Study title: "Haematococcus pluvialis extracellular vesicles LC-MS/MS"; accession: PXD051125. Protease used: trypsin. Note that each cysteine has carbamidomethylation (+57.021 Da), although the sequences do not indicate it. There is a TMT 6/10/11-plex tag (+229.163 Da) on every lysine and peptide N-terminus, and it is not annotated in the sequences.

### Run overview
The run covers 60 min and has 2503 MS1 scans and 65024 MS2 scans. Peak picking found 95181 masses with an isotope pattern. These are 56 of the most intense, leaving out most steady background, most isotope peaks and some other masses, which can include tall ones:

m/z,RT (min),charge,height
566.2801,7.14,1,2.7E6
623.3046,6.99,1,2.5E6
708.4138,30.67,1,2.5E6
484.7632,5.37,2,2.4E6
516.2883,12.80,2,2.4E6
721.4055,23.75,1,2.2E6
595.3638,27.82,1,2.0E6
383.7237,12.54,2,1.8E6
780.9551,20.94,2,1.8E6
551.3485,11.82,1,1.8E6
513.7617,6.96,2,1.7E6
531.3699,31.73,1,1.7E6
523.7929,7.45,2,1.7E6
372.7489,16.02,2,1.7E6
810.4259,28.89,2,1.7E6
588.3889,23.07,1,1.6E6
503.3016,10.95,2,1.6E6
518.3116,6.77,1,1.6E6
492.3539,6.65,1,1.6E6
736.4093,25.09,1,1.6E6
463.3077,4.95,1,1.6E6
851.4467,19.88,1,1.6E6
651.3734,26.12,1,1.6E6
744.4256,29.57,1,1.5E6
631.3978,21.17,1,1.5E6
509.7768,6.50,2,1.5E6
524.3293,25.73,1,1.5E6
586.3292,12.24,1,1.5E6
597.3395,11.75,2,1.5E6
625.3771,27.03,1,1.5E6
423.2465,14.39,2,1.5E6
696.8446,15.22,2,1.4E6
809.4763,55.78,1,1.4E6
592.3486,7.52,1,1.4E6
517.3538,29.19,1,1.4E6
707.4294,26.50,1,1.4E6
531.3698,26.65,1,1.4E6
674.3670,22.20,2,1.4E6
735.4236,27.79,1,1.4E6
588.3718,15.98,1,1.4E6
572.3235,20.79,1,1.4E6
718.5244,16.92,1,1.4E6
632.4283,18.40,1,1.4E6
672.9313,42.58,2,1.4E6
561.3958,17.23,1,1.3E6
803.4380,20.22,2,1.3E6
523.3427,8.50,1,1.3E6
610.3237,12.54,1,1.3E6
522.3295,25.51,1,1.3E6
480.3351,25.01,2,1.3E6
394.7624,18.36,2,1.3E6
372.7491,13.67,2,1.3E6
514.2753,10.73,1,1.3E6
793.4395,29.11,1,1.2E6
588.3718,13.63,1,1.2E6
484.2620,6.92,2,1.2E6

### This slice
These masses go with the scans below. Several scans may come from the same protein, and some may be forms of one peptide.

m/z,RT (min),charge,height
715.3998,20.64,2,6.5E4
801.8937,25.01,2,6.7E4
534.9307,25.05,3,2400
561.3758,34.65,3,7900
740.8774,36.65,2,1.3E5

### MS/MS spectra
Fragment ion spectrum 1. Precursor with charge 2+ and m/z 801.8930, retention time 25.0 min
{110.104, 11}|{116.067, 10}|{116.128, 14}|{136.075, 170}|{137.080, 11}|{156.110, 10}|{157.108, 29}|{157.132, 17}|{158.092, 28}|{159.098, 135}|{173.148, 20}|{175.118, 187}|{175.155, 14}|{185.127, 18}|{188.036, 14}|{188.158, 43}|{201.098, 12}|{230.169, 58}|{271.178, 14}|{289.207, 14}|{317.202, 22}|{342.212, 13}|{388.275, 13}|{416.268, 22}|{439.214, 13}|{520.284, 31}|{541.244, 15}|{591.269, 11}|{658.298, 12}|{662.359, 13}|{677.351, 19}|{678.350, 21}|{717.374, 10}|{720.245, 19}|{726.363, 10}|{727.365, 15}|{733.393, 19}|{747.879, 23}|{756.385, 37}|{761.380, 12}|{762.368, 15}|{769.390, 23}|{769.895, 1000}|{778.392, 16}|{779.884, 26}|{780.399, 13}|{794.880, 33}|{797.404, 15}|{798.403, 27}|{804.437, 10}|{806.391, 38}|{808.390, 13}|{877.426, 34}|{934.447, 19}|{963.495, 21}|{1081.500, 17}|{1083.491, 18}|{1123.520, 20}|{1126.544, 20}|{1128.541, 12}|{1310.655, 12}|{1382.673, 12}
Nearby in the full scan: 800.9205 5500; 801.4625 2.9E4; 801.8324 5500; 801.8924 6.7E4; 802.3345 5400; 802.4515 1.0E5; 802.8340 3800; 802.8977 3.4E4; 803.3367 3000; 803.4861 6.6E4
Sequence: SVCTEAGM(+15.99)YAIR
Match confidence: 99%
Alternative assignments: none found
From: Regulatory particle triple-A ATPase subunit 1 (HaLaN_24224, A0A6A0A276, Haematococcus lacustris)
Identified fragments:
{110.104, 11} ?|{116.067, 10} ?|{116.128, 14} ?|{136.075, 170} imm Y|{137.080, 11} ?|{156.110, 10} ?|{157.108, 29} y1-H2O|{157.132, 17} ?|{158.092, 28} y1-NH3|{159.098, 135} ?|{173.148, 20} ?|{175.118, 187} y1|{175.155, 14} ?|{185.127, 18} ?|{188.036, 14} ?|{188.158, 43} ?|{201.098, 12} ?|{230.169, 58} cleaved tag|{271.178, 14} y2-NH3|{289.207, 14} a1|{317.202, 22} b1|{342.212, 13} y3-NH3|{388.275, 13} a2|{416.268, 22} b2|{439.214, 13} ?|{520.284, 31} ?|{541.244, 15} ?|{591.269, 11} ?|{658.298, 12} ?|{662.359, 13} y6-CH4SO|{677.351, 19} b4|{678.350, 21} ?|{717.374, 10} ?|{720.245, 19} ?|{726.363, 10} y6|{727.365, 15} ?|{733.393, 19} y7-CH4SO|{747.879, 23} ?|{756.385, 37} ?|{761.380, 12} ?|{762.368, 15} ?|{769.390, 23} ?|{769.895, 1000} p-CH4SO^2|{778.392, 16} a5|{779.884, 26} ?|{780.399, 13} ?|{794.880, 33} ?|{797.404, 15} y7|{798.403, 27} ?|{804.437, 10} ?|{806.391, 38} b5|{808.390, 13} ?|{877.426, 34} b6|{934.447, 19} b7|{963.495, 21} ?|{1081.500, 17} b8|{1083.491, 18} ?|{1123.520, 20} y10-CH4SO|{1126.544, 20} ?|{1128.541, 12} ?|{1310.655, 12} ?|{1382.673, 12} ?

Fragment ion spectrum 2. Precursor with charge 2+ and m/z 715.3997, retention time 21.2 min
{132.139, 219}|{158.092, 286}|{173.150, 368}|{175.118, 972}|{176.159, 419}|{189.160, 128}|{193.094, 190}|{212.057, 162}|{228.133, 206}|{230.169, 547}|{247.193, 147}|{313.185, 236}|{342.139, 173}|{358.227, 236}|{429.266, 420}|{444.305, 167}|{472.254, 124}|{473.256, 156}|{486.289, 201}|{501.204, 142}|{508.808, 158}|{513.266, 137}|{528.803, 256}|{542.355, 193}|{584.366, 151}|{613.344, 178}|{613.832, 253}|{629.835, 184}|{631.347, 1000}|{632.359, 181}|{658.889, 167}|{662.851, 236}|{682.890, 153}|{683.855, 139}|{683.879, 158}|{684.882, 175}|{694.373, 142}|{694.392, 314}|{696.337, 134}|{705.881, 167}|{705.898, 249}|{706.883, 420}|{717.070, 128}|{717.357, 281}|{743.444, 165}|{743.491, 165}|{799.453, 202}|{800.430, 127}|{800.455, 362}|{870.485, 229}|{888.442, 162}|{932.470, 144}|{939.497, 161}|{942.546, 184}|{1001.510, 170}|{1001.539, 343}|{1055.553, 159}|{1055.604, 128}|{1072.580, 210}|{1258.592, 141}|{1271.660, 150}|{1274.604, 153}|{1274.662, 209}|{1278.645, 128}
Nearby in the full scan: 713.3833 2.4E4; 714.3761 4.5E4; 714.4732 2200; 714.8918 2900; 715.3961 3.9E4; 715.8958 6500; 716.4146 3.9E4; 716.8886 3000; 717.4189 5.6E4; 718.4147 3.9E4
Sequence: QALQEAAINSR
Match confidence: 99%
Alternative assignments: none found
From: Protein kinase domain-containing protein (HaLaN_18967, A0A699ZGC7, Haematococcus lacustris)
Identified fragments:
{132.139, 219} ?|{158.092, 286} y1-NH3|{173.150, 368} ?|{175.118, 972} y1|{176.159, 419} ?|{189.160, 128} ?|{193.094, 190} ?|{212.057, 162} ?|{228.133, 206} ?|{230.169, 547} cleaved tag|{247.193, 147} ?|{313.185, 236} internal ALQ|{342.139, 173} ?|{358.227, 236} b1|{429.266, 420} b2|{444.305, 167} ?|{472.254, 124} y4-NH3|{473.256, 156} ?|{486.289, 201} ?|{501.204, 142} ?|{508.808, 158} ?|{513.266, 137} ?|{528.803, 256} ?|{542.355, 193} b3|{584.366, 151} ?|{613.344, 178} y6-H2O|{613.832, 253} ?|{629.835, 184} ?|{631.347, 1000} y6|{632.359, 181} ?|{658.889, 167} ?|{662.851, 236} ?|{682.890, 153} ?|{683.855, 139} ?|{683.879, 158} ?|{684.882, 175} ?|{694.373, 142} ?|{694.392, 314} ?|{696.337, 134} ?|{705.881, 167} ?|{705.898, 249} ?|{706.883, 420} p-NH3^2|{717.070, 128} ?|{717.357, 281} ?|{743.444, 165} ?|{743.491, 165} ?|{799.453, 202} b5|{800.430, 127} ?|{800.455, 362} ?|{870.485, 229} b6|{888.442, 162} y8|{932.470, 144} ?|{939.497, 161} ?|{942.546, 184} ?|{1001.510, 170} ?|{1001.539, 343} y9|{1055.553, 159} y10-NH3|{1055.604, 128} ?|{1072.580, 210} y10|{1258.592, 141} ?|{1271.660, 150} ?|{1274.604, 153} ?|{1274.662, 209} ?|{1278.645, 128} ?

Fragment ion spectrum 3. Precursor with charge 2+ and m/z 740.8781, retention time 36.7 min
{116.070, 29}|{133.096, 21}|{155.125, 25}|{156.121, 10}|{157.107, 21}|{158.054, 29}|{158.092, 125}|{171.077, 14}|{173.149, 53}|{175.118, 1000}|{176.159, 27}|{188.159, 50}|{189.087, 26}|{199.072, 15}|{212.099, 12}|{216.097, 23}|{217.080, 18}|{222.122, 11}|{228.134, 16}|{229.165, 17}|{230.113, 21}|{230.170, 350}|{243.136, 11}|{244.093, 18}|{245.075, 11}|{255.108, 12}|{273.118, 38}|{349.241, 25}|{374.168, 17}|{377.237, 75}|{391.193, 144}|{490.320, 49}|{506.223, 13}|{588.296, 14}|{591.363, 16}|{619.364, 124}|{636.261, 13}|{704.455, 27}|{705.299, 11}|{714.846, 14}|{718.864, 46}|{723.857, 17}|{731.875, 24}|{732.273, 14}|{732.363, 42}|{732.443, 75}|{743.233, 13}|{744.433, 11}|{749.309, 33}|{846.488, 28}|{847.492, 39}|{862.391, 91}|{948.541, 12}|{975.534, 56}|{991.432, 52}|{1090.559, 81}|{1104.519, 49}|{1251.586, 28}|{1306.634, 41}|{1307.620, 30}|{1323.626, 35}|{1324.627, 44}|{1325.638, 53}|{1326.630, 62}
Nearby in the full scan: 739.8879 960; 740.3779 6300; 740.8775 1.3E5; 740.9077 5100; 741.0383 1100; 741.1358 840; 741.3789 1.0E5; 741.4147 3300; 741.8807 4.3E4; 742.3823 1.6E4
Sequence: FLEINEDTDR
Match confidence: 99%
Alternative assignments: none found
From: S1 motif domain-containing protein (HaLaN_01984, A0A699YJZ6, Haematococcus lacustris)
Identified fragments:
{116.070, 29} ?|{133.096, 21} ?|{155.125, 25} ?|{156.121, 10} ?|{157.107, 21} y1-H2O|{158.054, 29} ?|{158.092, 125} y1-NH3|{171.077, 14} ?|{173.149, 53} ?|{175.118, 1000} y1|{176.159, 27} ?|{188.159, 50} ?|{189.087, 26} internal DT-CO|{199.072, 15} internal DT-H2O|{212.099, 12} ?|{216.097, 23} internal NE-CO|{217.080, 18} internal DT|{222.122, 11} ?|{228.134, 16} internal IN|{229.165, 17} ?|{230.113, 21} ?|{230.170, 350} cleaved tag|{243.136, 11} ?|{244.093, 18} internal NE|{245.075, 11} internal ED|{255.108, 12} ?|{273.118, 38} y2-NH3|{349.241, 25} a1|{374.168, 17} y3-NH3|{377.237, 75} b1|{391.193, 144} y3|{490.320, 49} b2|{506.223, 13} y4|{588.296, 14} ?|{591.363, 16} a3|{619.364, 124} b3|{636.261, 13} ?|{704.455, 27} a4|{705.299, 11} ?|{714.846, 14} ?|{718.864, 46} ?|{723.857, 17} ?|{731.875, 24} p-H2O^2|{732.273, 14} y6-NH3|{732.363, 42} p-NH3^2|{732.443, 75} b4|{743.233, 13} ?|{744.433, 11} ?|{749.309, 33} y6|{846.488, 28} b5|{847.492, 39} ?|{862.391, 91} y7|{948.541, 12} ?|{975.534, 56} b6|{991.432, 52} y8|{1090.559, 81} b7|{1104.519, 49} y9|{1251.586, 28} ?|{1306.634, 41} b9|{1307.620, 30} ?|{1323.626, 35} ?|{1324.627, 44} ?|{1325.638, 53} ?|{1326.630, 62} ?

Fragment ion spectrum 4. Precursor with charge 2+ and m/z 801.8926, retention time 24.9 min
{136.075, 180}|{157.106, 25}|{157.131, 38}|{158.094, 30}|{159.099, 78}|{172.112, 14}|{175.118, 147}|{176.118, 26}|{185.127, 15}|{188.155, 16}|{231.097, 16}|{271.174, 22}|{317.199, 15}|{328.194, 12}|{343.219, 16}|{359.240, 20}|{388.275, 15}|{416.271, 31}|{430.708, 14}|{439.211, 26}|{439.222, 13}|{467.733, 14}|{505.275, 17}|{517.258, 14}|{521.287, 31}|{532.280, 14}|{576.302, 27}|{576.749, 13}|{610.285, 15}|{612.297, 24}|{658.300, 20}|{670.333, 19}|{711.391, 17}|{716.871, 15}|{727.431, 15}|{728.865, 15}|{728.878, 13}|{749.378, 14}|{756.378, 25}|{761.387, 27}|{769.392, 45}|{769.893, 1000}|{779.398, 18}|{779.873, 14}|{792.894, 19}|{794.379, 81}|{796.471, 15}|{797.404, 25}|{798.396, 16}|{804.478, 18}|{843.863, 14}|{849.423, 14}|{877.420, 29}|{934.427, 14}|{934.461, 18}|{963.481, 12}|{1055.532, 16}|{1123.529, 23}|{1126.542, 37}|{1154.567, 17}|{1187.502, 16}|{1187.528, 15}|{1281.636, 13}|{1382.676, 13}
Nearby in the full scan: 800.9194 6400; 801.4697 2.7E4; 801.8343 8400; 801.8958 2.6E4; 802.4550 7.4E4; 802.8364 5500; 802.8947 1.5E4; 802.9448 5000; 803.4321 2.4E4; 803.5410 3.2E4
Same precursor as scan 1 and at about the same time. Recurring here: that scan's b1, b2, b6, b7, y1 and y7.
Sequence: SVCTEAGM(+15.99)YAIR
Match confidence: 99%
Alternative assignments: none found
From: Regulatory particle triple-A ATPase subunit 1 (HaLaN_24224, A0A6A0A276, Haematococcus lacustris)
Identified fragments:
{136.075, 180} imm Y|{157.106, 25} ?|{157.131, 38} ?|{158.094, 30} y1-NH3|{159.099, 78} ?|{172.112, 14} ?|{175.118, 147} y1|{176.118, 26} ?|{185.127, 15} ?|{188.155, 16} ?|{231.097, 16} ?|{271.174, 22} y2-NH3|{317.199, 15} b1|{328.194, 12} ?|{343.219, 16} ?|{359.240, 20} y3|{388.275, 15} a2|{416.271, 31} b2|{430.708, 14} ?|{439.211, 26} ?|{439.222, 13} ?|{467.733, 14} ?|{505.275, 17} y4-NH3|{517.258, 14} ?|{521.287, 31} ?|{532.280, 14} ?|{576.302, 27} b3|{576.749, 13} ?|{610.285, 15} ?|{612.297, 24} ?|{658.300, 20} ?|{670.333, 19} ?|{711.391, 17} ?|{716.871, 15} ?|{727.431, 15} ?|{728.865, 15} ?|{728.878, 13} ?|{749.378, 14} ?|{756.378, 25} ?|{761.387, 27} ?|{769.392, 45} ?|{769.893, 1000} p-CH4SO^2|{779.398, 18} ?|{779.873, 14} ?|{792.894, 19} p-H2O^2|{794.379, 81} ?|{796.471, 15} ?|{797.404, 25} y7|{798.396, 16} ?|{804.478, 18} ?|{843.863, 14} ?|{849.423, 14} ?|{877.420, 29} b6|{934.427, 14} ?|{934.461, 18} b7|{963.481, 12} ?|{1055.532, 16} ?|{1123.529, 23} y10-CH4SO|{1126.542, 37} ?|{1154.567, 17} ?|{1187.502, 16} ?|{1187.528, 15} y10|{1281.636, 13} ?|{1382.676, 13} ?

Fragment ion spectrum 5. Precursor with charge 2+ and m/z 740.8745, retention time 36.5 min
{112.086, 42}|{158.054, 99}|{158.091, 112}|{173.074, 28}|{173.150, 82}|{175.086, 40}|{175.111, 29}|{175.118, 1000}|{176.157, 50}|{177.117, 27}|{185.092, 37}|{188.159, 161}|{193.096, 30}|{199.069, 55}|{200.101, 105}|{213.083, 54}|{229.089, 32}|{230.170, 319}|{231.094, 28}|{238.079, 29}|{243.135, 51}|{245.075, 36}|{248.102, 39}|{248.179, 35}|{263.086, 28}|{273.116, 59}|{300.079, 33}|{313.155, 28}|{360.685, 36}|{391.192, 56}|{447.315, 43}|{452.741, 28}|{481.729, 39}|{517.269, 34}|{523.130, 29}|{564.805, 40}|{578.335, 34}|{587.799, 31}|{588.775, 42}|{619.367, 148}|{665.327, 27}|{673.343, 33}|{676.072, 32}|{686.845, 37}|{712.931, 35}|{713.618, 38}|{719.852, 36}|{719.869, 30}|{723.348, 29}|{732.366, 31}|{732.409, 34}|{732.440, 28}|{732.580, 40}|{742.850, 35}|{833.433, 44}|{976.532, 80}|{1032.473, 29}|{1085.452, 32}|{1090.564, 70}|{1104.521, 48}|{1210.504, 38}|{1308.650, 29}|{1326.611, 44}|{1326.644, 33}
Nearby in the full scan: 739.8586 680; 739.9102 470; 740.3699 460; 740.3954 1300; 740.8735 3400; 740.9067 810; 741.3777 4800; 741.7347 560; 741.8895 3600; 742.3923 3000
Same precursor as scan 3 and at about the same time. Recurring here: that scan's b3, b4, b7, y1, y3 and y9.
Sequence: FLEINEDTDR
Match confidence: 98%
Alternative assignments: none found
From: S1 motif domain-containing protein (HaLaN_01984, A0A699YJZ6, Haematococcus lacustris)
Identified fragments:
{112.086, 42} imm R-NH3|{158.054, 99} ?|{158.091, 112} y1-NH3|{173.074, 28} ?|{173.150, 82} ?|{175.086, 40} ?|{175.111, 29} ?|{175.118, 1000} y1|{176.157, 50} ?|{177.117, 27} ?|{185.092, 37} ?|{188.159, 161} ?|{193.096, 30} ?|{199.069, 55} ?|{200.101, 105} ?|{213.083, 54} ?|{229.089, 32} ?|{230.170, 319} cleaved tag|{231.094, 28} ?|{238.079, 29} ?|{243.135, 51} ?|{245.075, 36} ?|{248.102, 39} ?|{248.179, 35} ?|{263.086, 28} ?|{273.116, 59} y2-NH3|{300.079, 33} ?|{313.155, 28} ?|{360.685, 36} ?|{391.192, 56} y3|{447.315, 43} ?|{452.741, 28} ?|{481.729, 39} ?|{517.269, 34} ?|{523.130, 29} ?|{564.805, 40} ?|{578.335, 34} ?|{587.799, 31} ?|{588.775, 42} ?|{619.367, 148} b3|{665.327, 27} ?|{673.343, 33} ?|{676.072, 32} ?|{686.845, 37} ?|{712.931, 35} ?|{713.618, 38} ?|{719.852, 36} ?|{719.869, 30} ?|{723.348, 29} ?|{732.366, 31} p-NH3^2|{732.409, 34} ?|{732.440, 28} b4|{732.580, 40} ?|{742.850, 35} ?|{833.433, 44} ?|{976.532, 80} ?|{1032.473, 29} ?|{1085.452, 32} ?|{1090.564, 70} b7|{1104.521, 48} y9|{1210.504, 38} ?|{1308.650, 29} ?|{1326.611, 44} ?|{1326.644, 33} ?

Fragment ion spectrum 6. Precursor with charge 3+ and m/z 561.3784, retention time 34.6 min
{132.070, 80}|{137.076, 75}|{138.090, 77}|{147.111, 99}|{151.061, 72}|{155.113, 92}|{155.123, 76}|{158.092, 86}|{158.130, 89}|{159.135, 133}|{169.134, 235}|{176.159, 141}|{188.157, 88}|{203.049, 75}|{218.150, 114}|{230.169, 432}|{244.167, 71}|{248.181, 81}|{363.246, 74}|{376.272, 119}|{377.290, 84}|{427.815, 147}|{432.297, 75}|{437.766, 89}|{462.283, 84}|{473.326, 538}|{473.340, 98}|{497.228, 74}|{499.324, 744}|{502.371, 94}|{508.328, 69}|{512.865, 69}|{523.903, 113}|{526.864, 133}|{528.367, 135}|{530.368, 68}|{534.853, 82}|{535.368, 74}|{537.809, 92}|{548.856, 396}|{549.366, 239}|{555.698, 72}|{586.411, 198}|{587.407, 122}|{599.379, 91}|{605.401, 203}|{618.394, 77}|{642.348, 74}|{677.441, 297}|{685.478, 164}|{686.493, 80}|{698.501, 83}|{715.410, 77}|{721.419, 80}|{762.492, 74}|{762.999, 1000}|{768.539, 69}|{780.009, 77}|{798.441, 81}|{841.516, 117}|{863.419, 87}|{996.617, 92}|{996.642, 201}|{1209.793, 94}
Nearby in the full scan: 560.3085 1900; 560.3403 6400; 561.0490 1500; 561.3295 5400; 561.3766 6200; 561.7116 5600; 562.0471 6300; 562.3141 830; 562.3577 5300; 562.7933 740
Sequence: VKPVDVLPK
Match confidence: 99%
Alternative assignments: none found
From: R1 protein, alpha-glucan water dikinase (HaLaN_01444, A0A699YL92, Haematococcus lacustris)
Identified fragments:
{132.070, 80} ?|{137.076, 75} ?|{138.090, 77} ?|{147.111, 99} ?|{151.061, 72} ?|{155.113, 92} ?|{155.123, 76} ?|{158.092, 86} ?|{158.130, 89} ?|{159.135, 133} ?|{169.134, 235} ?|{176.159, 141} ?|{188.157, 88} ?|{203.049, 75} ?|{218.150, 114} ?|{230.169, 432} cleaved tag|{244.167, 71} ?|{248.181, 81} ?|{363.246, 74} ?|{376.272, 119} y1|{377.290, 84} ?|{427.815, 147} ?|{432.297, 75} ?|{437.766, 89} ?|{462.283, 84} ?|{473.326, 538} y2|{473.340, 98} ?|{497.228, 74} ?|{499.324, 744} b5^2|{502.371, 94} ?|{508.328, 69} ?|{512.865, 69} ?|{523.903, 113} ?|{526.864, 133} ?|{528.367, 135} ?|{530.368, 68} ?|{534.853, 82} ?|{535.368, 74} ?|{537.809, 92} ?|{548.856, 396} b6^2|{549.366, 239} ?|{555.698, 72} p-NH3^3|{586.411, 198} y3|{587.407, 122} ?|{599.379, 91} ?|{605.401, 203} b7^2|{618.394, 77} ?|{642.348, 74} ?|{677.441, 297} y8^2|{685.478, 164} y4|{686.493, 80} b2|{698.501, 83} ?|{715.410, 77} ?|{721.419, 80} ?|{762.492, 74} ?|{762.999, 1000} ?|{768.539, 69} ?|{780.009, 77} ?|{798.441, 81} ?|{841.516, 117} ?|{863.419, 87} ?|{996.617, 92} y7|{996.642, 201} ?|{1209.793, 94} b7

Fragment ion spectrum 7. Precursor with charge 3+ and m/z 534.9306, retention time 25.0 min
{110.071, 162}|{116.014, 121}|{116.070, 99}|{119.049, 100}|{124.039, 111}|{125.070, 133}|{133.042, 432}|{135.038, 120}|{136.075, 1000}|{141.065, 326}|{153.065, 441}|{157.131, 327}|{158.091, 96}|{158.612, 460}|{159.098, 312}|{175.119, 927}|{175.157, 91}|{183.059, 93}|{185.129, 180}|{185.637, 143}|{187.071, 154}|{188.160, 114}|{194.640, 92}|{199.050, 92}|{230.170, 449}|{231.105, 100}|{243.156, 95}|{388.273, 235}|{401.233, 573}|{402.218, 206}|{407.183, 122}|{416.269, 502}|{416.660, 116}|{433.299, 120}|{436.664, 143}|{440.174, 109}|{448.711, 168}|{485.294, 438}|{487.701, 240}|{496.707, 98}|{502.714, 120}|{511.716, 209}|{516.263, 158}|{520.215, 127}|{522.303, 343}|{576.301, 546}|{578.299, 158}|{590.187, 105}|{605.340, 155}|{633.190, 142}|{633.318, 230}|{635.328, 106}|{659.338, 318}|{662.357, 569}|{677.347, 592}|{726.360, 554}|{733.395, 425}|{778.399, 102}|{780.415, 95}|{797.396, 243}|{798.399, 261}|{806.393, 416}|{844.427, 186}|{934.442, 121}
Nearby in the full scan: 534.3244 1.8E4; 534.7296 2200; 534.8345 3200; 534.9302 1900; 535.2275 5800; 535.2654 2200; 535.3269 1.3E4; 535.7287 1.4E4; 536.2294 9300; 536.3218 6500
Same neutral mass as scan 4, in a different charge state and at about the same time. The peaks in common include that scan's b2, b3, b7, y1 and y7.
Sequence: SVCTEAGM(+15.99)YAIR
Match confidence: 99%
Alternative assignments: none found
From: Regulatory particle triple-A ATPase subunit 1 (HaLaN_24224, A0A6A0A276, Haematococcus lacustris)
Identified fragments:
{110.071, 162} ?|{116.014, 121} ?|{116.070, 99} ?|{119.049, 100} ?|{124.039, 111} ?|{125.070, 133} ?|{133.042, 432} imm C(cam)|{135.038, 120} ?|{136.075, 1000} imm Y|{141.065, 326} ?|{153.065, 441} ?|{157.131, 327} ?|{158.091, 96} y1-NH3|{158.612, 460} ?|{159.098, 312} ?|{175.119, 927} y1|{175.157, 91} ?|{183.059, 93} ?|{185.129, 180} ?|{185.637, 143} ?|{187.071, 154} ?|{188.160, 114} ?|{194.640, 92} ?|{199.050, 92} ?|{230.170, 449} cleaved tag|{231.105, 100} ?|{243.156, 95} ?|{388.273, 235} a2|{401.233, 573} ?|{402.218, 206} ?|{407.183, 122} ?|{416.269, 502} b2|{416.660, 116} ?|{433.299, 120} ?|{436.664, 143} ?|{440.174, 109} ?|{448.711, 168} ?|{485.294, 438} ?|{487.701, 240} ?|{496.707, 98} ?|{502.714, 120} ?|{511.716, 209} ?|{516.263, 158} ?|{520.215, 127} ?|{522.303, 343} y4|{576.301, 546} b3|{578.299, 158} ?|{590.187, 105} ?|{605.340, 155} y5-CH4SO|{633.190, 142} ?|{633.318, 230} ?|{635.328, 106} ?|{659.338, 318} b4-H2O|{662.357, 569} y6-CH4SO|{677.347, 592} b4|{726.360, 554} y6|{733.395, 425} y7-CH4SO|{778.399, 102} a5|{780.415, 95} ?|{797.396, 243} y7|{798.399, 261} ?|{806.393, 416} b5|{844.427, 186} ?|{934.442, 121} b7

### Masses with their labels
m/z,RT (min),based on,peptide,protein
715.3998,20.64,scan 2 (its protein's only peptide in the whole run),QALQEAAINSR,Protein kinase domain-containing protein (A0A699ZGC7) (rests on one peptide)
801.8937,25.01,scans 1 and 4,SVCTEAGM(+15.99)YAIR,Regulatory particle triple-A ATPase subunit 1 (A0A6A0A276)
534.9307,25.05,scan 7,SVCTEAGM(+15.99)YAIR,Regulatory particle triple-A ATPase subunit 1 (A0A6A0A276)
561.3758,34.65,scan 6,VKPVDVLPK,"R1 protein, alpha-glucan water dikinase (A0A699YL92)"
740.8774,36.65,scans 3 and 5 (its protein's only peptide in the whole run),FLEINEDTDR,S1 motif domain-containing protein (A0A699YJZ6) (rests on one peptide)